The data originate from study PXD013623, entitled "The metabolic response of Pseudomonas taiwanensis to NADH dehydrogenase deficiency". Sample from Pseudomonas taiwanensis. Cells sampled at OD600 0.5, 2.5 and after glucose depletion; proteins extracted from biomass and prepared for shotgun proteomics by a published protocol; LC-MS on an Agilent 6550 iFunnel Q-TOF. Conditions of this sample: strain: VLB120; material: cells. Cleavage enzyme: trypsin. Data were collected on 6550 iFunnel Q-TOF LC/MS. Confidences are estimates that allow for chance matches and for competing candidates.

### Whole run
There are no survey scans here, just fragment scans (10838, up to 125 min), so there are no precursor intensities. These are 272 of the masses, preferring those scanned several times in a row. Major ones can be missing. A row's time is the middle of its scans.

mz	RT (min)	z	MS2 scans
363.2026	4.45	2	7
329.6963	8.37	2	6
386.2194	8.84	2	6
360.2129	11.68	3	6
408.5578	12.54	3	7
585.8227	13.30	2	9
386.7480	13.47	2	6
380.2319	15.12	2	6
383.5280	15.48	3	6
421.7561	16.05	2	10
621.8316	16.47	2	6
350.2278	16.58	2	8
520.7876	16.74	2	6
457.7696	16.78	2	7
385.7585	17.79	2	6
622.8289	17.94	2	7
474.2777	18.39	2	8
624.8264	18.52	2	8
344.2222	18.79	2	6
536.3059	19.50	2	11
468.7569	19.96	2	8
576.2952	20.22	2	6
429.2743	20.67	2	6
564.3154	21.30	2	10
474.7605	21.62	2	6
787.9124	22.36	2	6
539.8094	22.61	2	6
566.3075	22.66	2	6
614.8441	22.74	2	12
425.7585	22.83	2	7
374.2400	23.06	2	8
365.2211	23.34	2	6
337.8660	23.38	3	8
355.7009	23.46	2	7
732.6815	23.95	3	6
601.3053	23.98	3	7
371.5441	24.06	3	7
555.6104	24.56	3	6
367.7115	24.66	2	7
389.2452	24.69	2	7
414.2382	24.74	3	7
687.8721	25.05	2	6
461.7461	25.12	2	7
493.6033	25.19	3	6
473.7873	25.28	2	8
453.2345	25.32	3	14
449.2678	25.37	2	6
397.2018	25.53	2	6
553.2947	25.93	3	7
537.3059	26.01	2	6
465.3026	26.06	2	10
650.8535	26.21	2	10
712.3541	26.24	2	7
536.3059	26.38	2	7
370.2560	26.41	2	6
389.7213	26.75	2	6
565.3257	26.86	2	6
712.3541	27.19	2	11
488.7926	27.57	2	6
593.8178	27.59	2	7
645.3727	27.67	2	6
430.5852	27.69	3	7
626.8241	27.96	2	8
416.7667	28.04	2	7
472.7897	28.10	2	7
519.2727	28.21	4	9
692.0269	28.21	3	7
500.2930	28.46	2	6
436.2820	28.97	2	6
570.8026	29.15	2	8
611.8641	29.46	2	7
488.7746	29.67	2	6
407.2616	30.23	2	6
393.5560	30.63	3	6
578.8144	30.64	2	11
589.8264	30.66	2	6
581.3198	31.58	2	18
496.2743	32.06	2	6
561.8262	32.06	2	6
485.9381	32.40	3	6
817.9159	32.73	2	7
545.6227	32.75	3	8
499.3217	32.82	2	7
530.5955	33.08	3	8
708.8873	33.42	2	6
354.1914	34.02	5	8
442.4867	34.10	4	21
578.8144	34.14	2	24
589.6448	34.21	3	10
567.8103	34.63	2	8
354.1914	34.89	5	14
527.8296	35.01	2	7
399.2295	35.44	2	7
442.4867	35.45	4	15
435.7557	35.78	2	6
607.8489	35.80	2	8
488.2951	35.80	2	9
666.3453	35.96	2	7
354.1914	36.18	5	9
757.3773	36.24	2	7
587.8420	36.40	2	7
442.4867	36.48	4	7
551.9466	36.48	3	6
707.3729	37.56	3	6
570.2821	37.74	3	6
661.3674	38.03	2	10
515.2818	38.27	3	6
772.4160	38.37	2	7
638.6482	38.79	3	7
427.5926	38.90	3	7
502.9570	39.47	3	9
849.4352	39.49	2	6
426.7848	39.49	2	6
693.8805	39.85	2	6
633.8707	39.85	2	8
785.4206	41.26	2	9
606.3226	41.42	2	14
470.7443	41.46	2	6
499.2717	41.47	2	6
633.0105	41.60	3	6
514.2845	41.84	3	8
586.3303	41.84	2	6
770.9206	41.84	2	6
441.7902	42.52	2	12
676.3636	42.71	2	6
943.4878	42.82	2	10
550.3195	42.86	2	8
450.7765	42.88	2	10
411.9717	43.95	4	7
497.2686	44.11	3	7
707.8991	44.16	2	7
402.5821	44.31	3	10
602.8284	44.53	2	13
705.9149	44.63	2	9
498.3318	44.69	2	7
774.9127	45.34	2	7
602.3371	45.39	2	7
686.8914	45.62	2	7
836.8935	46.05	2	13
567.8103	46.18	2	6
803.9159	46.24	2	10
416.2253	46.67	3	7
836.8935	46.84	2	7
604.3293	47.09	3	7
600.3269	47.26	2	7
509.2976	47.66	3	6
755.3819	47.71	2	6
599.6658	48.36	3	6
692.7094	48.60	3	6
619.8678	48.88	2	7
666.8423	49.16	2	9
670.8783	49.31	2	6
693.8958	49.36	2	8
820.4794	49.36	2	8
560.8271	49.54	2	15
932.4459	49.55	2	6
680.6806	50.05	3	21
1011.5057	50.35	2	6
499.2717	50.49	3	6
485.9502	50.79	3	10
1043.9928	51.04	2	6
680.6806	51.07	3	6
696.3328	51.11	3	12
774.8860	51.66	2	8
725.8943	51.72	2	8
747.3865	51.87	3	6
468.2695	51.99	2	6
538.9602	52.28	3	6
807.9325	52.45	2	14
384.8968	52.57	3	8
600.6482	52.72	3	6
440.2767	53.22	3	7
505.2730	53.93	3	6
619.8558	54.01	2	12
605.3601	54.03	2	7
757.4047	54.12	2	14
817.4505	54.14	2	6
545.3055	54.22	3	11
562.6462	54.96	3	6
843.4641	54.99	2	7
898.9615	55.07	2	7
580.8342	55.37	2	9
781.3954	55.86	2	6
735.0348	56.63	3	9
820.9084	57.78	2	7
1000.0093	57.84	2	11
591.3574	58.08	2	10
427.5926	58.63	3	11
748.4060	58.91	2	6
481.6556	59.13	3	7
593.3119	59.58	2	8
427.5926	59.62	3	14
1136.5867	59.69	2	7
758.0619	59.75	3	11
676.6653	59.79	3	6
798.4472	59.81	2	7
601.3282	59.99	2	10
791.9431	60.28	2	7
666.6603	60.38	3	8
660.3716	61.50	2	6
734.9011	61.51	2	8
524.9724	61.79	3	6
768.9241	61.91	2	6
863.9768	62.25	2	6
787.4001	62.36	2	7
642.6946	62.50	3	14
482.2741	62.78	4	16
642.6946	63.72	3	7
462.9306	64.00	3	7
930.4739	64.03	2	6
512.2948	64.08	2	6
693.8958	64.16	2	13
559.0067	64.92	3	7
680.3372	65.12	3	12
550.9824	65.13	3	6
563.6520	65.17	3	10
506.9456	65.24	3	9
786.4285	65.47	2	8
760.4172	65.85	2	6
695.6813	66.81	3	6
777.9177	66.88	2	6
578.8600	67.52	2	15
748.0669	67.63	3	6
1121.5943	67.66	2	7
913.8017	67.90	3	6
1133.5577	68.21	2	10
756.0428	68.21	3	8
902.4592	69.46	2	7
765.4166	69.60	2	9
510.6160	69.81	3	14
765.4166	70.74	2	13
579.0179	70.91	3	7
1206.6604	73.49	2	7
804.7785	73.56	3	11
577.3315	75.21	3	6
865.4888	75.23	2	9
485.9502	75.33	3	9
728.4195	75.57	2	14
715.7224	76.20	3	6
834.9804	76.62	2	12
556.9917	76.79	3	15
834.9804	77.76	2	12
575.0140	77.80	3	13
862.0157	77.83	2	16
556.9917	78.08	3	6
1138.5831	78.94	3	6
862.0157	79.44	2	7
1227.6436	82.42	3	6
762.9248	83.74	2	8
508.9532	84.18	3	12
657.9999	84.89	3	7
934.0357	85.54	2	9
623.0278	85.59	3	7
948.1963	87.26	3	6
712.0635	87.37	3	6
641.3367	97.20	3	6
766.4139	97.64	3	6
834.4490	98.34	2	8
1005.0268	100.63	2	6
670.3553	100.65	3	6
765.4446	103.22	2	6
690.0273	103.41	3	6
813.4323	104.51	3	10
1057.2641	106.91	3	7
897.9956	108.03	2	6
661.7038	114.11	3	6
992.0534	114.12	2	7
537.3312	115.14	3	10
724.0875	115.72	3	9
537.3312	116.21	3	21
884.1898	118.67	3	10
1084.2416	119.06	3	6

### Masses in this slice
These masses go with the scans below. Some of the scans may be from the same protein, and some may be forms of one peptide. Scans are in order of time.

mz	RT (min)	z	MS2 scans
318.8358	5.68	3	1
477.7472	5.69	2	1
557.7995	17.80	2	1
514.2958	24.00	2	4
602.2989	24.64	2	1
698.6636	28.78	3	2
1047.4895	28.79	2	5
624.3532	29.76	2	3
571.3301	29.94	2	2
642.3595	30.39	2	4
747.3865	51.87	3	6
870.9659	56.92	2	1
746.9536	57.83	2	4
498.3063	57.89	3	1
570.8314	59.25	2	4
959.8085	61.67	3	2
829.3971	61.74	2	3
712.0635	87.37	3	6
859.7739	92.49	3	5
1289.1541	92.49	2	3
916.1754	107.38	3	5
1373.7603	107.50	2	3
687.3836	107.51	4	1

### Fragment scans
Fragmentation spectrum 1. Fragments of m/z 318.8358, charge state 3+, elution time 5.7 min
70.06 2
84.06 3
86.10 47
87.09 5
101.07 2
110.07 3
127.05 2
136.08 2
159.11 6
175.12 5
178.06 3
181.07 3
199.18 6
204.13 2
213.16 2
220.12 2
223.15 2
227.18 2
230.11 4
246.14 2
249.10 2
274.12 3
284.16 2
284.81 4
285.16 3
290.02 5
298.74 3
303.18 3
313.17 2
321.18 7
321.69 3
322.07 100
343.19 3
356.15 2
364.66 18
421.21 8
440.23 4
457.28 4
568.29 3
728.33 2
Interpreted peaks:
175.12 → y1
303.18 → y2
440.23 → y3
568.29 → y4
728.33 → y5
364.66 → y5²⁺
421.21 → y6²⁺
227.18 → b2
356.15 → y5-NH3²⁺
199.18 → a2
86.10 → Imm-L/I
101.07 → Imm-Q
110.07 → Imm-H
Peptide candidates:
1. LLC(+57.02)QHQR	0.99
From: NAD(P)H-dependent oxidoreductase (HU747_04155, A0ABR6V2Z2)

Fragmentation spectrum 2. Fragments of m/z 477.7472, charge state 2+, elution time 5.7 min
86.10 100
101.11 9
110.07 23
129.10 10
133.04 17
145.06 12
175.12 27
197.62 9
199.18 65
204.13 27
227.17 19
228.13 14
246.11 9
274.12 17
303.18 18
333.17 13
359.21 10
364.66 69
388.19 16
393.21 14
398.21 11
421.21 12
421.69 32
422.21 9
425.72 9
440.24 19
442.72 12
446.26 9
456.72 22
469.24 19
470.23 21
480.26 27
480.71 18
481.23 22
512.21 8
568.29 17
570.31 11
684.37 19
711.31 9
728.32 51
Same neutral mass as scan 1, at another charge and at about the same time. Shared peaks include scan 1's b2, y1, y2, y3, y4, y5, y5²⁺ and y6²⁺.
Interpreted peaks:
175.12 → y1
303.18 → y2
440.24 → y3
568.29 → y4
728.32 → y5
364.66 → y5²⁺
421.21 → y6²⁺
227.17 → b2
711.31 → y5-NH3
199.18 → a2
359.21 → a3
469.24 → precursor-NH3²⁺
86.10 → Imm-L/I
110.07 → Imm-H
133.04 → Imm-C(cam)
Peptide candidates:
1. LLC(+57.02)QHQR	0.99
From: NAD(P)H-dependent oxidoreductase (HU747_04155, A0ABR6V2Z2)

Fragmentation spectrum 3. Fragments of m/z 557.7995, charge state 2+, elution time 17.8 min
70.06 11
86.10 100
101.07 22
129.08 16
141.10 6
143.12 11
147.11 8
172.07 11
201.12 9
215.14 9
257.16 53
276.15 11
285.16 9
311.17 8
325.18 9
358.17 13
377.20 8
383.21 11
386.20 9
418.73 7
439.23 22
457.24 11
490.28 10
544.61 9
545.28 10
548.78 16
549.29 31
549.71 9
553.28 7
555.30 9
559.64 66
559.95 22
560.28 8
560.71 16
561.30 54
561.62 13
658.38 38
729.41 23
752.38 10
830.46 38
Interpreted peaks:
147.11 → y1
276.15 → y2
377.20 → y3
490.28 → y4
658.38 → y6
729.41 → y7
830.46 → y8
172.07 → b3
285.16 → b4
386.20 → b5
457.24 → b6
439.23 → b6-H2O
257.16 → a4
549.29 → precursor-NH3²⁺
215.14 → int LT
70.06 → Imm-P
86.10 → Imm-L/I
Peptide candidates:
1. GGGLTAPALTEK	0.90
From: Pyruvate kinase (pyk, A0A7L9GLU0)

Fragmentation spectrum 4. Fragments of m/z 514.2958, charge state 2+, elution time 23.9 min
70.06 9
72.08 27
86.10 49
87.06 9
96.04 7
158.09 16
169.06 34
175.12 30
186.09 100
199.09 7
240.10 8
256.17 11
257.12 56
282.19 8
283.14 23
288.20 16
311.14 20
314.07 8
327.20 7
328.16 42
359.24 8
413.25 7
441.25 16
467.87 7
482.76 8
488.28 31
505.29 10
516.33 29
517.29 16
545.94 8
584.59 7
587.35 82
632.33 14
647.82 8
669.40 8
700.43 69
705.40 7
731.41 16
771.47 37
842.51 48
Interpreted peaks:
175.12 → y1
288.20 → y2
359.24 → y3
488.28 → y4
587.35 → y5
700.43 → y6
771.47 → y7
842.51 → y8
186.09 → b2
257.12 → b3
328.16 → b4
441.25 → b5
413.25 → y8-NH3²⁺
169.06 → b2-NH3
240.10 → b3-NH3
311.14 → b4-NH3
158.09 → a2
505.29 → precursor-H2O²⁺
256.17 → int AAI
72.08 → Imm-V
86.10 → Imm-L/I
87.06 → Imm-N
Peptide candidates:
1. ANAAIVEALR	0.99
From: NAD(P)H-dependent oxidoreductase (HU747_04155, A0ABR6V2Z2)

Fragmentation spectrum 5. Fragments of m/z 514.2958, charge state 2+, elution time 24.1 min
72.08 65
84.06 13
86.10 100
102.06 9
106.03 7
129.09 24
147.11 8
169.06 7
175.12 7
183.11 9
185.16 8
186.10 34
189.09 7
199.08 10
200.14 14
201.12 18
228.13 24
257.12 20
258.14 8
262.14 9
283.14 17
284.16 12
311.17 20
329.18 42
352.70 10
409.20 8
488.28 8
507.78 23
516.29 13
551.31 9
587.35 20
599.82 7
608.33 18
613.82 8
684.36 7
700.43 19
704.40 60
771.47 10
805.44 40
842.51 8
The same precursor as scan 4 and at about the same time. The peaks in common include that scan's b3, y1, y4, y5, y6, y7 and y8.
Interpreted peaks:
175.12 → y1
488.28 → y4
587.35 → y5
700.43 → y6
771.47 → y7
842.51 → y8
257.12 → b3
169.06 → b2-NH3
72.08 → Imm-V
86.10 → Imm-L/I
102.06 → Imm-E
Peptide candidates:
1. ANAAIVEALR	0.99
From: NAD(P)H-dependent oxidoreductase (HU747_04155, A0ABR6V2Z2)

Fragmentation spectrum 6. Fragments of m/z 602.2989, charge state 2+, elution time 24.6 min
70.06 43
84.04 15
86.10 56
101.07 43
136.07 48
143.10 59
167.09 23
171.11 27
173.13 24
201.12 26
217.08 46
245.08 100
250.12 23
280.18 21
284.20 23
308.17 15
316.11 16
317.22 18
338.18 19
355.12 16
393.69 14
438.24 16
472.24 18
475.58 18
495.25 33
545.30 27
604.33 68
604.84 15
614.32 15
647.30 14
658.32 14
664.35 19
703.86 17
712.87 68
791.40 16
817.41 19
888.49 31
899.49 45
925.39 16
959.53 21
Interpreted peaks:
317.22 → y3
888.49 → y9
959.53 → y10
245.08 → b2
316.11 → b3
201.12 → y2-NH3
355.12 → b4-H2O
217.08 → a2
284.20 → int LVA
84.04 → Imm-E-H2O
86.10 → Imm-L/I
Peptide candidates:
1. DEAGGSAWLVAK	0.90
From: Pyruvate kinase (pyk, A0A7L9GLU0)

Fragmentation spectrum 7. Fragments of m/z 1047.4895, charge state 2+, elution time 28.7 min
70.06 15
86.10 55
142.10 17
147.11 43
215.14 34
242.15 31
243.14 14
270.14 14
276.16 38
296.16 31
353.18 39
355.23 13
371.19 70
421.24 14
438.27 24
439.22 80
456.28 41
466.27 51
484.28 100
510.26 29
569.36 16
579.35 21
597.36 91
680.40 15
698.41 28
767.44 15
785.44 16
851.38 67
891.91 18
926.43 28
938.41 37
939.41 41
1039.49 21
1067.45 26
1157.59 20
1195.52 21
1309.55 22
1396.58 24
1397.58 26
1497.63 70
Interpreted peaks:
147.11 → y1
276.16 → y2
439.22 → y3
510.26 → y4
851.38 → y7
938.41 → y8
1067.45 → y9
1195.52 → y10
1309.55 → y11
1396.58 → y12
1497.63 → y13
926.43 → y17²⁺
243.14 → b2
371.19 → b4
484.28 → b5
597.36 → b6
698.41 → b7
785.44 → b8
296.16 → b3-H2O
353.18 → b4-H2O
466.27 → b5-H2O
579.35 → b6-H2O
680.40 → b7-H2O
215.14 → a2
456.28 → a5
569.36 → a6
242.15 → int IAG
355.23 → int IAGL
70.06 → Imm-P
86.10 → Imm-L/I
939.41 → y8 13C
1397.58 → y12 13C
Peptide candidates:
1. EIAGLITSNQESPDEAYEK	0.99
From: NAD(P)H-dependent oxidoreductase (HU747_04155, A0ABR6V2Z2)

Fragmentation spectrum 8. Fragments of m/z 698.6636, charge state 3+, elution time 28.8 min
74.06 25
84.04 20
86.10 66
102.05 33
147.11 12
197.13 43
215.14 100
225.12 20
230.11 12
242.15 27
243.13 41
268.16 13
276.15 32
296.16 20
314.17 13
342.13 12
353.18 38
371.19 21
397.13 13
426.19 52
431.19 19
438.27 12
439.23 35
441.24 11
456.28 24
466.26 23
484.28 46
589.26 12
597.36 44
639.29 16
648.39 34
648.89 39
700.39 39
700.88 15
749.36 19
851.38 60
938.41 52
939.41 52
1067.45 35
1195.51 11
The same neutral mass as scan 7, at another charge and at about the same time. Shared peaks include that scan's b5, b6, y1, y2, y7, y8, y9 and y10.
Interpreted peaks:
147.11 → y1
74.06 → y1²⁺
276.15 → y2
639.29 → y5
851.38 → y7
426.19 → y7²⁺
938.41 → y8
1067.45 → y9
1195.51 → y10
314.17 → b3
371.19 → b4
484.28 → b5
597.36 → b6
589.26 → y10-H2O²⁺
225.12 → b2-H2O
296.16 → b3-H2O
353.18 → b4-H2O
466.26 → b5-H2O
102.05 → a1
215.14 → a2
456.28 → a5
242.15 → int IAG
342.13 → int PDE
431.19 → int TSNQ
86.10 → Imm-L/I
939.41 → y8 13C
Peptide candidates:
1. EIAGLITSNQESPDEAYEK	0.99
From: NAD(P)H-dependent oxidoreductase (HU747_04155, A0ABR6V2Z2)

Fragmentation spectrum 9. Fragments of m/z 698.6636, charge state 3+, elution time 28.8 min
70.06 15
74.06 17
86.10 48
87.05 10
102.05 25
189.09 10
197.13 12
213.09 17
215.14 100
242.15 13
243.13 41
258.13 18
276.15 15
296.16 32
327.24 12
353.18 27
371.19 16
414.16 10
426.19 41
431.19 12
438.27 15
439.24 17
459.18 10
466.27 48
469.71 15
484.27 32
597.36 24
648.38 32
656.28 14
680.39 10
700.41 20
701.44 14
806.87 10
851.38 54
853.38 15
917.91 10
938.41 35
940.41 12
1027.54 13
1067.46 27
The same precursor as scan 8 and at about the same time. The peaks in common include that scan's b5, b6, y1²⁺, y2, y7, y7²⁺, y8 and y9.
Interpreted peaks:
74.06 → y1²⁺
276.15 → y2
851.38 → y7
426.19 → y7²⁺
938.41 → y8
469.71 → y8²⁺
1067.46 → y9
243.13 → b2
371.19 → b4
484.27 → b5
597.36 → b6
1027.54 → b10
917.91 → y17-NH3²⁺
296.16 → b3-H2O
353.18 → b4-H2O
466.27 → b5-H2O
680.39 → b7-H2O
102.05 → a1
215.14 → a2
189.09 → int TS
213.09 → int PD
242.15 → int IAG
431.19 → int TSNQ
459.18 → int SNQE
70.06 → Imm-P
86.10 → Imm-L/I
87.05 → Imm-N
Peptide candidates:
1. EIAGLITSNQESPDEAYEK	0.99
From: NAD(P)H-dependent oxidoreductase (HU747_04155, A0ABR6V2Z2)

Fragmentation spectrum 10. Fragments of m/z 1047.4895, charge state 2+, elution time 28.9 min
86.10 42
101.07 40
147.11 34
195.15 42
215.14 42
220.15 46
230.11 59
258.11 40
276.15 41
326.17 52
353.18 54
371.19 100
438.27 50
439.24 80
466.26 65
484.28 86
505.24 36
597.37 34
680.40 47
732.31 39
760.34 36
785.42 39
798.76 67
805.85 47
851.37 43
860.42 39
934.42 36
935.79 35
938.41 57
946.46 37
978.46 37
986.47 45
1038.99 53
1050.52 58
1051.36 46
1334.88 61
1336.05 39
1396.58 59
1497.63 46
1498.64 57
Same precursor as scan 7 and at about the same time. The peaks in common include that scan's b4, b5, y1, y2, y7, y8, y12 and y13.
Interpreted peaks:
147.11 → y1
276.15 → y2
851.37 → y7
938.41 → y8
1396.58 → y12
1497.63 → y13
805.85 → y14²⁺
371.19 → b4
484.28 → b5
353.18 → b4-H2O
466.26 → b5-H2O
680.40 → b7-H2O
215.14 → a2
1038.99 → precursor-NH3²⁺
86.10 → Imm-L/I
101.07 → Imm-Q
1498.64 → y13 13C
Peptide candidates:
1. EIAGLITSNQESPDEAYEK	0.90
From: NAD(P)H-dependent oxidoreductase (HU747_04155, A0ABR6V2Z2)

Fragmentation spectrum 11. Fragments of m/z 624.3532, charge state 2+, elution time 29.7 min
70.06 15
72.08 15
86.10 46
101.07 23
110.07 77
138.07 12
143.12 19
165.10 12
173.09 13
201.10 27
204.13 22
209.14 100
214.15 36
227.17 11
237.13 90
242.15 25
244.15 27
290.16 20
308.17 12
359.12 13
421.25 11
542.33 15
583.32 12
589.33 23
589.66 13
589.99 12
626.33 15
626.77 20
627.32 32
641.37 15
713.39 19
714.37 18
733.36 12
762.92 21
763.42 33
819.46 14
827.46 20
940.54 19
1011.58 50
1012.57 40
Interpreted peaks:
542.33 → y5
714.37 → y7
827.46 → y8
940.54 → y9
1011.58 → y10
237.13 → b2
308.17 → b3
421.25 → b4
290.16 → b3-H2O
209.14 → a2
214.15 → int LQ-CO
227.17 → int LL
242.15 → int LQ
70.06 → Imm-P
72.08 → Imm-V
86.10 → Imm-L/I
101.07 → Imm-Q
110.07 → Imm-H
Peptide candidates:
1. HVALLGDLQGPK	0.90
From: Pyruvate kinase (pyk, A0A7L9GLU0)

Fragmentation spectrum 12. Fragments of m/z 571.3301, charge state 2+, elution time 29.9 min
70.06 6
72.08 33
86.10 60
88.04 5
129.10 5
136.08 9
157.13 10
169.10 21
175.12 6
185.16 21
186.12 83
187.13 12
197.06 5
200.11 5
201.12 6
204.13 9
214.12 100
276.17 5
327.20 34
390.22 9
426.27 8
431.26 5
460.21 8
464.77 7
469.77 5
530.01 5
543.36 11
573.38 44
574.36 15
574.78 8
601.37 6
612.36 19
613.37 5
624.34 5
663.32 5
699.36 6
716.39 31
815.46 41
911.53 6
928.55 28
Interpreted peaks:
204.13 → y2
431.26 → y4
601.37 → y6
716.39 → y7
815.46 → y8
928.55 → y9
464.77 → y9²⁺
214.12 → b2
327.20 → b3
426.27 → b4
129.10 → y1-H2O
699.36 → y7-NH3
911.53 → y9-NH3
186.12 → a2
72.08 → Imm-V
86.10 → Imm-L/I
Peptide candidates:
1. NVIVN(+0.98)GINIGK	0.98
From: ABC transporter substrate-binding protein (HU747_07400, A0ABR6V4J2)

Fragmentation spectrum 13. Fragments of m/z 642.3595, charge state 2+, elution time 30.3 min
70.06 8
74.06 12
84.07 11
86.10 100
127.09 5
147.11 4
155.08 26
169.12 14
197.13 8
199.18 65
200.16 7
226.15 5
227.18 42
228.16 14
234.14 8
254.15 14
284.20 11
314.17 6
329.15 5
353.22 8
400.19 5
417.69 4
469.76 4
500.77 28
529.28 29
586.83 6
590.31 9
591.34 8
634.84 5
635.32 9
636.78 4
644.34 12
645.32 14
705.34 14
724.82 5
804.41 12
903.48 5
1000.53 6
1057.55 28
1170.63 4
Interpreted peaks:
147.11 → y1
234.14 → y2
590.31 → y6
705.34 → y7
804.41 → y8
903.48 → y9
1000.53 → y10
500.77 → y10²⁺
1057.55 → y11
529.28 → y11²⁺
1170.63 → y12
227.18 → b2
284.20 → b3
199.18 → a2
127.09 → int GP-CO
155.08 → int GP
197.13 → int PV
254.15 → int GPV
314.17 → int VVD
353.22 → int GPVV
70.06 → Imm-P
86.10 → Imm-L/I
Peptide candidates:
1. ILGPVVDADGISK	0.99
From: ABC transporter substrate-binding protein (HU747_07400, A0ABR6V4J2)

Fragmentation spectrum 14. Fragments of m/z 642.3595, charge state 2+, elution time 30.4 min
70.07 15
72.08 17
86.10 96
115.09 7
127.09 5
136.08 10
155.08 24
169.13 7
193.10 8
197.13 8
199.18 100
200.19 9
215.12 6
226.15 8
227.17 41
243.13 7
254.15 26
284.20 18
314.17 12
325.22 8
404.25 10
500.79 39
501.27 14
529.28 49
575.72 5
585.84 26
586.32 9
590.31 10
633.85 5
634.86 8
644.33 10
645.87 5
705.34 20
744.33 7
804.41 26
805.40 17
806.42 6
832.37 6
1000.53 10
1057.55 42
The same precursor as scan 13 and at about the same time. Shared peaks include scan 13's b2, b3, y6, y7, y8, y10, y11 and y11²⁺.
Interpreted peaks:
404.25 → y4
590.31 → y6
705.34 → y7
804.41 → y8
1000.53 → y10
1057.55 → y11
529.28 → y11²⁺
227.17 → b2
284.20 → b3
501.27 → y5-H2O
199.18 → a2
633.85 → precursor-NH3²⁺
127.09 → int GP-CO
155.08 → int GP
169.13 → int PV-CO
197.13 → int PV
254.15 → int GPV
314.17 → int VVD
70.07 → Imm-P
72.08 → Imm-V
86.10 → Imm-L/I
Peptide candidates:
1. ILGPVVDADGISK	0.99
From: ABC transporter substrate-binding protein (HU747_07400, A0ABR6V4J2)

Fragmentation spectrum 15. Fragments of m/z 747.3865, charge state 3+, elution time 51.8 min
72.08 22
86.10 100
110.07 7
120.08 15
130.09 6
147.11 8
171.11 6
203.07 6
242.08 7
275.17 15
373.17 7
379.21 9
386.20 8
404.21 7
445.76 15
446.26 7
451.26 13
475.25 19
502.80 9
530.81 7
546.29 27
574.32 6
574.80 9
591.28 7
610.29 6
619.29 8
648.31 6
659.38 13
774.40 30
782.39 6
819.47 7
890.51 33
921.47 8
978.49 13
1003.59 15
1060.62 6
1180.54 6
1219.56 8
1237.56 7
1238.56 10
Interpreted peaks:
147.11 → y1
275.17 → y2
404.21 → y3
475.25 → y4
546.29 → y5
659.38 → y6
774.40 → y7
921.47 → y8
978.49 → y9
1180.54 → y11
1237.56 → y12
619.29 → y12²⁺
451.26 → b4
819.47 → b8
890.51 → b9
445.76 → b9²⁺
1003.59 → b10
1060.62 → b11
530.81 → b11²⁺
574.32 → b12²⁺
130.09 → y1-NH3
386.20 → y3-H2O
1219.56 → y12-H2O
610.29 → y12-H2O²⁺
782.39 → b16-H2O²⁺
171.11 → int LG
203.07 → int SD
373.17 → int LGSD
72.08 → Imm-V
86.10 → Imm-L/I
110.07 → Imm-H
120.08 → Imm-F
1238.56 → y12 13C
Peptide candidates:
1. VTLHPLSAALGSDGFDIAAEQK	0.99
From: NAD(P)H-dependent oxidoreductase (HU747_04155, A0ABR6V2Z2)

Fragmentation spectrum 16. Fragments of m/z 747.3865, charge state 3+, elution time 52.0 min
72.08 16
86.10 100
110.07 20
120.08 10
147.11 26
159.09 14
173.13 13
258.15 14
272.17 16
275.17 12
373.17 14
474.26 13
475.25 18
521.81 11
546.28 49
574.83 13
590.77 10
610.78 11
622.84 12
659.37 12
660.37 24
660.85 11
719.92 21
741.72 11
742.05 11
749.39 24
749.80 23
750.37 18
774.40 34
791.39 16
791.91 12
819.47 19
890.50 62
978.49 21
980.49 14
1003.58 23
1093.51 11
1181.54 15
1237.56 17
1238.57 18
The same precursor as scan 15 and at about the same time. The peaks in common include that scan's y1, y2, y4, y5, y6, y7, y9 and y12.
Interpreted peaks:
147.11 → y1
275.17 → y2
475.25 → y4
546.28 → y5
659.37 → y6
774.40 → y7
978.49 → y9
1093.51 → y10
590.77 → y11²⁺
1237.56 → y12
819.47 → b8
890.50 → b9
1003.58 → b10
791.39 → b16²⁺
258.15 → y2-NH3
610.78 → y12-NH3²⁺
521.81 → b11-H2O²⁺
622.84 → b13-H2O²⁺
173.13 → a2
72.08 → Imm-V
86.10 → Imm-L/I
110.07 → Imm-H
120.08 → Imm-F
1238.57 → y12 13C
Peptide candidates:
1. VTLHPLSAALGSDGFDIAAEQK	0.99
From: NAD(P)H-dependent oxidoreductase (HU747_04155, A0ABR6V2Z2)

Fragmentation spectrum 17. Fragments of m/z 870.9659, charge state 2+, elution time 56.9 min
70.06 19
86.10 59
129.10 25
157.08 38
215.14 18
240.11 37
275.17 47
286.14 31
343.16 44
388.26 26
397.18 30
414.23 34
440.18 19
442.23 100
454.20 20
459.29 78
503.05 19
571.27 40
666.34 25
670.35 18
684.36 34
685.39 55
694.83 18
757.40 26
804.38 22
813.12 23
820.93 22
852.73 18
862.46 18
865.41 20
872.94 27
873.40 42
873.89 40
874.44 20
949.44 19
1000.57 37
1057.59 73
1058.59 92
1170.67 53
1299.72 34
Interpreted peaks:
275.17 → y2
388.26 → y3
459.29 → y4
1000.57 → y9
1057.59 → y10
1170.67 → y11
1299.72 → y12
286.14 → b3
343.16 → b4
442.23 → b5
571.27 → b6
684.36 → b7
129.10 → y1-H2O
666.34 → b7-H2O
414.23 → a5
862.46 → precursor-NH3²⁺
86.10 → Imm-L/I
1058.59 → y10 13C
Peptide candidates:
1. GDLGVEIGDAELIAIQK	0.99
From: Pyruvate kinase (pyk, A0A7L9GLU0)

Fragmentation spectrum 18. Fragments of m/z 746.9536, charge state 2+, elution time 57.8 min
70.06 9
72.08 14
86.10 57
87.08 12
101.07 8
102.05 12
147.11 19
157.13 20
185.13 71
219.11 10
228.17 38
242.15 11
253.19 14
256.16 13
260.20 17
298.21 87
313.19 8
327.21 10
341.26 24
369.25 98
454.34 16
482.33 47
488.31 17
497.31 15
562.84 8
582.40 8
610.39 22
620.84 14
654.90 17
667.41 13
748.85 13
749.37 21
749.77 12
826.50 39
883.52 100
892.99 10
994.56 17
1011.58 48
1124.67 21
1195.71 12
Interpreted peaks:
147.11 → y1
260.20 → y2
488.31 → y4
826.50 → y8
883.52 → y9
1011.58 → y10
1124.67 → y11
562.84 → y11²⁺
1195.71 → y12
654.90 → y13²⁺
185.13 → b2
298.21 → b3
369.25 → b4
482.33 → b5
610.39 → b6
667.41 → b7
341.26 → y3-H2O
994.56 → y10-NH3
157.13 → a2
454.34 → a5
242.15 → int LQ
313.19 → int ALQ
70.06 → Imm-P
72.08 → Imm-V
86.10 → Imm-L/I
101.07 → Imm-Q
102.05 → Imm-E
Peptide candidates:
1. ALLALQGPAAVEVLK	0.99
From: aminomethyltransferase (gcvT, A0ABR6V4U9)

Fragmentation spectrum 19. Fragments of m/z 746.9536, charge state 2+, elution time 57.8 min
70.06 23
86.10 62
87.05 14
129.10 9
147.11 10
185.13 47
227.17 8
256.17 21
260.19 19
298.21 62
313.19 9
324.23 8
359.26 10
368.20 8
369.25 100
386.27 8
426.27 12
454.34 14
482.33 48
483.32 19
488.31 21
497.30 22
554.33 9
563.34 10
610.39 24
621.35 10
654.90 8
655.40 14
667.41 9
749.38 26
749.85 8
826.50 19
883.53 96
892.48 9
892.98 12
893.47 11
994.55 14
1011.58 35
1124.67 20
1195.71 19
The same precursor as scan 18 and at about the same time. Recurring here: that scan's y2, y4, y8, y9, y10, y11, y12 and y13²⁺.
Interpreted peaks:
147.11 → y1
260.19 → y2
359.26 → y3
488.31 → y4
826.50 → y8
883.53 → y9
1011.58 → y10
1124.67 → y11
1195.71 → y12
654.90 → y13²⁺
185.13 → b2
298.21 → b3
369.25 → b4
482.33 → b5
610.39 → b6
667.41 → b7
994.55 → y10-NH3
554.33 → y11-NH3²⁺
454.34 → a5
227.17 → int LL
313.19 → int ALQ
426.27 → int LALQ
70.06 → Imm-P
86.10 → Imm-L/I
Peptide candidates:
1. ALLALQGPAAVEVLK	0.99
From: aminomethyltransferase (gcvT, A0ABR6V4U9)

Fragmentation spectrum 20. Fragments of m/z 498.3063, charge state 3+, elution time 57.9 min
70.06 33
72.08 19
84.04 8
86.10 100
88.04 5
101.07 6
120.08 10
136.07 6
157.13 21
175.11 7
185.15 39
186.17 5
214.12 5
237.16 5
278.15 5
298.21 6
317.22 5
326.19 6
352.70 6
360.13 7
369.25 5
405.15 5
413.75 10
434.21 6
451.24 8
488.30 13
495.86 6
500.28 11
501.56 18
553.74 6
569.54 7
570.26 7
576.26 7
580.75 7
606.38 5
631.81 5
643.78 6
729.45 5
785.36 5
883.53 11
Same neutral mass as scan 18, in a different charge state and at about the same time. Recurring here: that scan's b3, b4, y4 and y9.
Interpreted peaks:
488.30 → y4
729.45 → y7
413.75 → y8²⁺
883.53 → y9
298.21 → b3
369.25 → b4
157.13 → a2
70.06 → Imm-P
72.08 → Imm-V
86.10 → Imm-L/I
101.07 → Imm-Q
Peptide candidates:
1. ALLALQGPAAVEVLK	0.90
From: aminomethyltransferase (gcvT, A0ABR6V4U9)

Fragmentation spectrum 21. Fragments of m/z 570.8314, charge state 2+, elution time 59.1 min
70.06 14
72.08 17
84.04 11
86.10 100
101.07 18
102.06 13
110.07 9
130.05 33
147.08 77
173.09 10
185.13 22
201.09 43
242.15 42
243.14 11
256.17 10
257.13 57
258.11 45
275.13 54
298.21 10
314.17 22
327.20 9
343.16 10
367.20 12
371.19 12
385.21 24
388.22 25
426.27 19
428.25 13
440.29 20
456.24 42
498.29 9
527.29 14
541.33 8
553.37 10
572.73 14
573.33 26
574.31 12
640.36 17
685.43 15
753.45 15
Interpreted peaks:
147.08 → y1
275.13 → y2
388.22 → y3
685.43 → y6
201.09 → b2
314.17 → b3
385.21 → b4
456.24 → b5
640.36 → b7
753.45 → b8
130.05 → y1-NH3
258.11 → y2-NH3
371.19 → y3-NH3
367.20 → b4-H2O
173.09 → a2
428.25 → a5
185.13 → int LA
242.15 → int LQ
256.17 → int LAA
298.21 → int IAL
327.20 → int AAIA
426.27 → int ALLQ
84.04 → Imm-E-H2O
86.10 → Imm-L/I
101.07 → Imm-Q
102.06 → Imm-E
Peptide candidates:
1. AELAAIALLQQ	0.99
From: NAD(P)H-dependent oxidoreductase (HU747_04155, A0ABR6V2Z2)

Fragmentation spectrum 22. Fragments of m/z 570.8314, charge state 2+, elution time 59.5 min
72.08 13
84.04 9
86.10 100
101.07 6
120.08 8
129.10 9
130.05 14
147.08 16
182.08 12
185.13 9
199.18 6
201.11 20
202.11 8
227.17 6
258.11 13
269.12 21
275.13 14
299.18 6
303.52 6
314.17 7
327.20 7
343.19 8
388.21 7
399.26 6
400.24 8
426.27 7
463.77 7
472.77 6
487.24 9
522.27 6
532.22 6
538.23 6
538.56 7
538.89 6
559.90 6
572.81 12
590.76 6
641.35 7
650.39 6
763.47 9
Same precursor as scan 21 and at about the same time. Recurring here: scan 21's b3, y1, y2 and y3.
Interpreted peaks:
147.08 → y1
275.13 → y2
388.21 → y3
314.17 → b3
130.05 → y1-NH3
258.11 → y2-NH3
327.20 → int AAIA
426.27 → int ALLQ
84.04 → Imm-E-H2O
86.10 → Imm-L/I
101.07 → Imm-Q
Peptide candidates:
1. AELAAIALLQQ	0.90
From: NAD(P)H-dependent oxidoreductase (HU747_04155, A0ABR6V2Z2)

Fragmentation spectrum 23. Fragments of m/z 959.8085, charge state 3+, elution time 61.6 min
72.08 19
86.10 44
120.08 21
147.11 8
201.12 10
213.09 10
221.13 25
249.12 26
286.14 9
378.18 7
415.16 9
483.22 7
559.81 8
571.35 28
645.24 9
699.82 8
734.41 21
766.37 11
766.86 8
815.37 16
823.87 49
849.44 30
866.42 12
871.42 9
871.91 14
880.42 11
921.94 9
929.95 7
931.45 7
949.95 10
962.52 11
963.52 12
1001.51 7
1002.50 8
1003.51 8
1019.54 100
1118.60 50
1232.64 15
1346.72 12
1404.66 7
Interpreted peaks:
147.11 → y1
571.35 → y5
734.41 → y6
849.44 → y7
962.52 → y8
1019.54 → y9
1118.60 → y10
559.81 → y10²⁺
1346.72 → y12
249.12 → b2
483.22 → b4
1002.50 → b9
766.37 → b14²⁺
823.87 → b15²⁺
880.42 → b16²⁺
929.95 → b17²⁺
1232.64 → y23-H2O²⁺
378.18 → b3-H2O
871.42 → b8-H2O
815.37 → b15-NH3²⁺
871.91 → b16-NH3²⁺
949.95 → b18-NH3²⁺
221.13 → a2
213.09 → int PD
286.14 → int GID
415.16 → int GNQD
72.08 → Imm-V
86.10 → Imm-L/I
120.08 → Imm-F
963.52 → y8 13C
1003.51 → b9 13C
Peptide candidates:
1. FTFSTAHPLTEGNQDIVGIDYPDLVK	0.90
From: Pyruvate kinase (pyk, A0A7L9GLU0)

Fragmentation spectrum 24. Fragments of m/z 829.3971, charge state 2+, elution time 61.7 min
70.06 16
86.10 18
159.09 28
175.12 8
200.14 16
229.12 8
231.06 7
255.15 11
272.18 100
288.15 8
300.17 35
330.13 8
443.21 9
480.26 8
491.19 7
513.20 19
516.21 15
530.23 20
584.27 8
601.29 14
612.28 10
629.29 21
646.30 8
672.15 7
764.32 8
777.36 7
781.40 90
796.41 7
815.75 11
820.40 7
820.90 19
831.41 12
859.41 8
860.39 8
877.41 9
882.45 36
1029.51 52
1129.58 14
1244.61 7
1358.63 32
Interpreted peaks:
175.12 → y1
480.26 → y4
781.40 → y7
882.45 → y8
1029.51 → y9
1358.63 → y12
300.17 → b2
530.23 → b4
629.29 → b5
877.41 → b7
859.41 → b7-H2O
272.18 → a2
601.29 → a5
820.40 → precursor-H2O²⁺
820.90 → precursor-NH3²⁺
330.13 → int DDV
70.06 → Imm-P
86.10 → Imm-L/I
159.09 → Imm-W
Peptide candidates:
1. WIDDVFTPGFAYAR	0.99
From: NAD(P)H-dependent oxidoreductase (HU747_04155, A0ABR6V2Z2)

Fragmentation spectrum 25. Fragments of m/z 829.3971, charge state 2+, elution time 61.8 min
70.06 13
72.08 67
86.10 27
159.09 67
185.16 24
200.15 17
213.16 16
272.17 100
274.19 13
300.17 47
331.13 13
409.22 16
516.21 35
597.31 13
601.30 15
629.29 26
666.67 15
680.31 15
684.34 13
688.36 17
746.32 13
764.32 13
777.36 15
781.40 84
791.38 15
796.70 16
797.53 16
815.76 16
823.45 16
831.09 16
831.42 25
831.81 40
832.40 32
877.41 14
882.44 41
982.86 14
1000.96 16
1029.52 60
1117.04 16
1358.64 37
The same precursor as scan 24 and at about the same time. Shared peaks include scan 24's b2, b5, b7, y7, y8, y9 and y12.
Interpreted peaks:
409.22 → y3
781.40 → y7
882.44 → y8
1029.52 → y9
1358.64 → y12
300.17 → b2
629.29 → b5
877.41 → b7
272.17 → a2
601.30 → a5
70.06 → Imm-P
72.08 → Imm-V
86.10 → Imm-L/I
159.09 → Imm-W
Peptide candidates:
1. WIDDVFTPGFAYAR	0.90
From: NAD(P)H-dependent oxidoreductase (HU747_04155, A0ABR6V2Z2)

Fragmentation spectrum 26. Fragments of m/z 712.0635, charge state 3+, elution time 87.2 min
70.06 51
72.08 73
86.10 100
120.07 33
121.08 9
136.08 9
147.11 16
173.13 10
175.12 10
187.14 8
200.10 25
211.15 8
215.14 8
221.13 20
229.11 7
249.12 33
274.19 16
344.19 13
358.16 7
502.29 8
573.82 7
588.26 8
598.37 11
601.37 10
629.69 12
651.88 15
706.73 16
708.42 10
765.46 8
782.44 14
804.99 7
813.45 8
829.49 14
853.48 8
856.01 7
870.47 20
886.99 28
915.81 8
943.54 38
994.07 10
Interpreted peaks:
147.11 → y1
573.82 → y10²⁺
651.88 → y11²⁺
708.42 → y12²⁺
829.49 → y14²⁺
886.99 → y15²⁺
943.54 → y16²⁺
994.07 → y17²⁺
249.12 → b2
344.19 → b3-H2O
588.26 → b5-H2O
221.13 → a2
187.14 → int TL-CO
215.14 → int TL
70.06 → Imm-P
72.08 → Imm-V
86.10 → Imm-L/I
136.08 → Imm-Y
Peptide candidates:
1. FTLDELLRPLQQTVAYVK	0.90
From: NAD(P)H-dependent oxidoreductase (HU747_04155, A0ABR6V2Z2)

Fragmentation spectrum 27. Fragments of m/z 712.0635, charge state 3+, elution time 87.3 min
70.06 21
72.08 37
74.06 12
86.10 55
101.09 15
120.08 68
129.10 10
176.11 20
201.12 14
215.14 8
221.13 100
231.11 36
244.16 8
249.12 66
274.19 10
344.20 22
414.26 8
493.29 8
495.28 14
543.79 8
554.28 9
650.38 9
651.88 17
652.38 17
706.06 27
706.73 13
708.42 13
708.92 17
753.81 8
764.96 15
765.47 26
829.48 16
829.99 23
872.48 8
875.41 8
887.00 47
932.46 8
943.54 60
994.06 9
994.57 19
Same precursor as scan 26 and at about the same time. Recurring here: scan 26's b2, y11²⁺, y12²⁺, y14²⁺, y15²⁺, y16²⁺ and y17²⁺.
Interpreted peaks:
74.06 → y1²⁺
651.88 → y11²⁺
708.42 → y12²⁺
764.96 → y13²⁺
829.48 → y14²⁺
887.00 → y15²⁺
943.54 → y16²⁺
994.06 → y17²⁺
249.12 → b2
129.10 → y1-H2O
231.11 → b2-H2O
344.20 → b3-H2O
221.13 → a2
706.06 → precursor-H2O³⁺
201.12 → int TV
215.14 → int TL
70.06 → Imm-P
72.08 → Imm-V
86.10 → Imm-L/I
120.08 → Imm-F
652.38 → y11²⁺ 13C
708.92 → y12²⁺ 13C
765.47 → y13²⁺ 13C
829.99 → y14²⁺ 13C
994.57 → y17²⁺ 13C
Peptide candidates:
1. FTLDELLRPLQQTVAYVK	0.90
From: NAD(P)H-dependent oxidoreductase (HU747_04155, A0ABR6V2Z2)

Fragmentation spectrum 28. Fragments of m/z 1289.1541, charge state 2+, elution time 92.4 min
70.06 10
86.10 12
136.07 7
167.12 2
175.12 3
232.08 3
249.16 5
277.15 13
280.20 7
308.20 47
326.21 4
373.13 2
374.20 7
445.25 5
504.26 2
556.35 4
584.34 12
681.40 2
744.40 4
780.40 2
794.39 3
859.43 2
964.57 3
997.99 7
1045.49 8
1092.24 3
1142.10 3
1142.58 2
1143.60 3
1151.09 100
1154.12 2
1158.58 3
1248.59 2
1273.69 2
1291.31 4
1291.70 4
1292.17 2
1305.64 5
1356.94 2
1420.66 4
Interpreted peaks:
175.12 → y1
445.25 → y4
744.40 → y7
859.43 → y8
1045.49 → y10
1158.58 → y11
1305.64 → y12
1151.09 → y21²⁺
277.15 → b2
374.20 → b3
584.34 → b5
681.40 → b6
1142.10 → y21-H2O²⁺
1142.58 → y21-NH3²⁺
249.16 → a2
556.35 → a5
308.20 → int LPP
373.13 → int ADDA
70.06 → Imm-P
86.10 → Imm-L/I
136.07 → Imm-Y
Peptide candidates:
1. YLPPIPLYESVFIADDALDQAAR	0.99
From: NAD(P)H-dependent oxidoreductase (HU747_04155, A0ABR6V2Z2)

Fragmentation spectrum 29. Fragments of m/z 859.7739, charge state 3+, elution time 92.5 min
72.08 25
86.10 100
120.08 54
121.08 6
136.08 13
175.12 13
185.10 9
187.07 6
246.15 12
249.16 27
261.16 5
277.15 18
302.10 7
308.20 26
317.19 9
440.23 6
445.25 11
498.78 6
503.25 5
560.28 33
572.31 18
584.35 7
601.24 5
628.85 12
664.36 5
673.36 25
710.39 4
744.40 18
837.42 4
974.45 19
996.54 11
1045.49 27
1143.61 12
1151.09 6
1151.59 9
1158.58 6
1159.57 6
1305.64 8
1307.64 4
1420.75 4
Same neutral mass as scan 28, in a different charge state and at about the same time. Recurring here: scan 28's b5, y1, y4, y7, y10, y11, y12 and y21²⁺.
Interpreted peaks:
175.12 → y1
246.15 → y2
317.19 → y3
445.25 → y4
560.28 → y5
673.36 → y6
744.40 → y7
974.45 → y9
1045.49 → y10
1158.58 → y11
1305.64 → y12
1151.09 → y21²⁺
277.15 → b2
584.35 → b5
249.16 → a2
187.07 → int AD
261.16 → int FI
302.10 → int ADD
308.20 → int LPP
503.25 → int PLYE
72.08 → Imm-V
86.10 → Imm-L/I
120.08 → Imm-F
136.08 → Imm-Y
121.08 → Imm-F 13C
1151.59 → y21²⁺ 13C
1159.57 → y11 13C
Peptide candidates:
1. YLPPIPLYESVFIADDALDQAAR	0.99
From: NAD(P)H-dependent oxidoreductase (HU747_04155, A0ABR6V2Z2)

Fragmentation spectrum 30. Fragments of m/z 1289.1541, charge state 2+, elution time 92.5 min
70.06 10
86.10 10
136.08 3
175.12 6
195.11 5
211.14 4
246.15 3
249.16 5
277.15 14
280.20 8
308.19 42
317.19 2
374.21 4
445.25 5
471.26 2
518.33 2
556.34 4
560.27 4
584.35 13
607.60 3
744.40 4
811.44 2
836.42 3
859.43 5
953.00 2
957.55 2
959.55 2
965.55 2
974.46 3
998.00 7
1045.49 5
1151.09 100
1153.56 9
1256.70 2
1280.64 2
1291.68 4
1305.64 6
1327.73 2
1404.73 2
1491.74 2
Same precursor as scan 28 and at about the same time. Recurring here: scan 28's b5, y1, y4, y7, y8, y10, y12 and y21²⁺.
Interpreted peaks:
175.12 → y1
246.15 → y2
317.19 → y3
445.25 → y4
560.27 → y5
744.40 → y7
859.43 → y8
974.46 → y9
1045.49 → y10
1305.64 → y12
1404.73 → y13
1491.74 → y14
1151.09 → y21²⁺
277.15 → b2
374.21 → b3
471.26 → b4
584.35 → b5
957.55 → b8
249.16 → a2
1280.64 → precursor-NH3²⁺
195.11 → int PP
308.19 → int LPP
70.06 → Imm-P
86.10 → Imm-L/I
136.08 → Imm-Y
Peptide candidates:
1. YLPPIPLYESVFIADDALDQAAR	0.99
From: NAD(P)H-dependent oxidoreductase (HU747_04155, A0ABR6V2Z2)

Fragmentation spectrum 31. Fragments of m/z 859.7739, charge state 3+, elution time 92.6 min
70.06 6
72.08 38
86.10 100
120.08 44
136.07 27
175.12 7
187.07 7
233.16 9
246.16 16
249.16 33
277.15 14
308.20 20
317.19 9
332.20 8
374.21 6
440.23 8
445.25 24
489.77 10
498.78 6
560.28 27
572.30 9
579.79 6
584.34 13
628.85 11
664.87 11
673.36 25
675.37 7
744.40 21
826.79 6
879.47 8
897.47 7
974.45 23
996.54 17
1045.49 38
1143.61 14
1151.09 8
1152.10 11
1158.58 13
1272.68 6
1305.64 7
Same precursor as scan 29 and at about the same time. Recurring here: scan 29's y5, y6, y7, y9, y10, y11, y12 and y21²⁺.
Interpreted peaks:
175.12 → y1
246.16 → y2
317.19 → y3
445.25 → y4
560.28 → y5
673.36 → y6
744.40 → y7
974.45 → y9
1045.49 → y10
1158.58 → y11
579.79 → y11²⁺
1305.64 → y12
1151.09 → y21²⁺
277.15 → b2
374.21 → b3
584.34 → b5
1272.68 → b11
249.16 → a2
187.07 → int AD
308.20 → int LPP
332.20 → int FIA
70.06 → Imm-P
72.08 → Imm-V
86.10 → Imm-L/I
120.08 → Imm-F
136.07 → Imm-Y
Peptide candidates:
1. YLPPIPLYESVFIADDALDQAAR	0.99
From: NAD(P)H-dependent oxidoreductase (HU747_04155, A0ABR6V2Z2)

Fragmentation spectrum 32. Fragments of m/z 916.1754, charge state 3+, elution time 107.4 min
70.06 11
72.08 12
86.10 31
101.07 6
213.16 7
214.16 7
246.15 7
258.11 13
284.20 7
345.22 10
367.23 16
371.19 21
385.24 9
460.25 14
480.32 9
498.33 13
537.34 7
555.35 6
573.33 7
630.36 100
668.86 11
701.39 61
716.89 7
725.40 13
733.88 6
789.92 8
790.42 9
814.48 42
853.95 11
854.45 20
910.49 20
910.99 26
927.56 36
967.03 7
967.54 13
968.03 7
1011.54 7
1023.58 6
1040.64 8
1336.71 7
Interpreted peaks:
246.15 → y2
345.22 → y3
460.25 → y4
573.33 → y5
630.36 → y6
701.39 → y7
814.48 → y8
927.56 → y9
1040.64 → y10
213.16 → b2
284.20 → b3
385.24 → b4
498.33 → b5
555.35 → b6
1011.54 → b11
1336.71 → b14
367.23 → b4-H2O
480.32 → b5-H2O
537.34 → b6-H2O
910.49 → precursor-NH3³⁺
258.11 → int EQ
371.19 → int IEQ
70.06 → Imm-P
72.08 → Imm-V
86.10 → Imm-L/I
101.07 → Imm-Q
Peptide candidates:
1. IVATLGPASNSPEVIEQLILAGLDVAR	0.99
From: Pyruvate kinase (pyk, A0A7L9GLU0)

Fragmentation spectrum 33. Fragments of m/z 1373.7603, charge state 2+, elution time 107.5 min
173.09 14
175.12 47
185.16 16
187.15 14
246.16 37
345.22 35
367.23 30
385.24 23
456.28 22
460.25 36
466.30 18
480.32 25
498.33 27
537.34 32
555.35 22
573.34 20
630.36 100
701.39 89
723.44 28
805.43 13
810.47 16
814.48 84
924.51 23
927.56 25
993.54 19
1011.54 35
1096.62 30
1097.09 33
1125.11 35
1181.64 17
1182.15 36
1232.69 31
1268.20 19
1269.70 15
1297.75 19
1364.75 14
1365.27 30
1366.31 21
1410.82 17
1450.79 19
The same neutral mass as scan 32, in a different charge state and at about the same time. Recurring here: that scan's y2, y3, y4, y5, y6, y7, y8 and y9.
Interpreted peaks:
175.12 → y1
246.16 → y2
345.22 → y3
460.25 → y4
573.34 → y5
630.36 → y6
701.39 → y7
814.48 → y8
927.56 → y9
1297.75 → y12
1410.82 → y13
1125.11 → y22²⁺
1181.64 → y23²⁺
385.24 → b4
498.33 → b5
555.35 → b6
723.44 → b8
810.47 → b9
924.51 → b10
1011.54 → b11
367.23 → b4-H2O
480.32 → b5-H2O
537.34 → b6-H2O
993.54 → b11-H2O
185.16 → a2
1364.75 → precursor-H2O²⁺
1365.27 → precursor-NH3²⁺
173.09 → int AT
1182.15 → y23²⁺ 13C
Peptide candidates:
1. IVATLGPASNSPEVIEQLILAGLDVAR	0.99
From: Pyruvate kinase (pyk, A0A7L9GLU0)

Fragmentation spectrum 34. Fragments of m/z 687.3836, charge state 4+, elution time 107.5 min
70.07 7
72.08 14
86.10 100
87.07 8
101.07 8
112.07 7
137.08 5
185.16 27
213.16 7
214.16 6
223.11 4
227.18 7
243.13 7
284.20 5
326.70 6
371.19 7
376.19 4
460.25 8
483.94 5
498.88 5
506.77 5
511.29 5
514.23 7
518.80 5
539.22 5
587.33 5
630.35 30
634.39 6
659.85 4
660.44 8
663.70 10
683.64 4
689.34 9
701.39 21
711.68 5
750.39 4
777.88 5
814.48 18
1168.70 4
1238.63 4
The same neutral mass as scan 33, at another charge and at about the same time. Recurring here: scan 33's y4, y6, y7 and y8.
Interpreted peaks:
460.25 → y4
630.35 → y6
701.39 → y7
814.48 → y8
1168.70 → y11
213.16 → b2
284.20 → b3
634.39 → b7-H2O
243.13 → int IE
70.07 → Imm-P
72.08 → Imm-V
86.10 → Imm-L/I
101.07 → Imm-Q
Peptide candidates:
1. IVATLGPASNSPEVIEQLILAGLDVAR	0.90
From: Pyruvate kinase (pyk, A0A7L9GLU0)

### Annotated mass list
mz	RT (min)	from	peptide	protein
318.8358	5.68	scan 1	LLC(+57.02)QHQR	NAD(P)H-dependent oxidoreductase (A0ABR6V2Z2)
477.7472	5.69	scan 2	LLC(+57.02)QHQR	NAD(P)H-dependent oxidoreductase (A0ABR6V2Z2)
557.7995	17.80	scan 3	GGGLTAPALTEK	pyk
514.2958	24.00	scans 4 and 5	ANAAIVEALR	NAD(P)H-dependent oxidoreductase (A0ABR6V2Z2)
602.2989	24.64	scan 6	DEAGGSAWLVAK	pyk
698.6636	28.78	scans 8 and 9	EIAGLITSNQESPDEAYEK	NAD(P)H-dependent oxidoreductase (A0ABR6V2Z2)
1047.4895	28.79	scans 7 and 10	EIAGLITSNQESPDEAYEK	NAD(P)H-dependent oxidoreductase (A0ABR6V2Z2)
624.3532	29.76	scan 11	HVALLGDLQGPK	pyk
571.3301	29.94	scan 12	NVIVN(+0.98)GINIGK	ABC transporter substrate-binding protein (A0ABR6V4J2)
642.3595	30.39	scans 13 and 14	ILGPVVDADGISK	ABC transporter substrate-binding protein (A0ABR6V4J2)
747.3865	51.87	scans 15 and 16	VTLHPLSAALGSDGFDIAAEQK	NAD(P)H-dependent oxidoreductase (A0ABR6V2Z2)
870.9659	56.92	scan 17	GDLGVEIGDAELIAIQK	pyk
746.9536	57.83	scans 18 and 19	ALLALQGPAAVEVLK	gcvT
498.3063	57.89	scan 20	ALLALQGPAAVEVLK	gcvT
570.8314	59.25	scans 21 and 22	AELAAIALLQQ	NAD(P)H-dependent oxidoreductase (A0ABR6V2Z2)
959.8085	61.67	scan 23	FTFSTAHPLTEGNQDIVGIDYPDLVK	pyk
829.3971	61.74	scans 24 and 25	WIDDVFTPGFAYAR	NAD(P)H-dependent oxidoreductase (A0ABR6V2Z2)
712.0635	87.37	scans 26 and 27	FTLDELLRPLQQTVAYVK	NAD(P)H-dependent oxidoreductase (A0ABR6V2Z2)
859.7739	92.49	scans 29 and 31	YLPPIPLYESVFIADDALDQAAR	NAD(P)H-dependent oxidoreductase (A0ABR6V2Z2)
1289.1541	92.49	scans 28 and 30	YLPPIPLYESVFIADDALDQAAR	NAD(P)H-dependent oxidoreductase (A0ABR6V2Z2)
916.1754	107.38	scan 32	IVATLGPASNSPEVIEQLILAGLDVAR	pyk
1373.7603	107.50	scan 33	IVATLGPASNSPEVIEQLILAGLDVAR	pyk
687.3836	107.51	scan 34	IVATLGPASNSPEVIEQLILAGLDVAR	pyk

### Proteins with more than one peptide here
- Scans 1, 2, 4, 5, 7, 8, 9, 10, 15, 16, 21, 22, 24, 25, 26, 27, 28, 29, 30 and 31: 8 peptides of NAD(P)H-dependent oxidoreductase (HU747_04155, A0ABR6V2Z2). These scans cover residues 18-27, 31-59, 78-91, 122-139, 142-183 and 188-198 of its 198 residues.
- Scans 3, 6, 11, 17, 23, 32, 33 and 34: 6 peptides of Pyruvate kinase (pyk, A0A7L9GLU0). These scans cover residues 8-34, 62-73, 92-117, 164-175, 210-221 and 249-265 of its 484 residues.
- Scans 12, 13 and 14: 2 peptides of ABC transporter substrate-binding protein (HU747_07400, A0ABR6V4J2). These scans cover residues 62-74 and 161-171 of its 215 residues.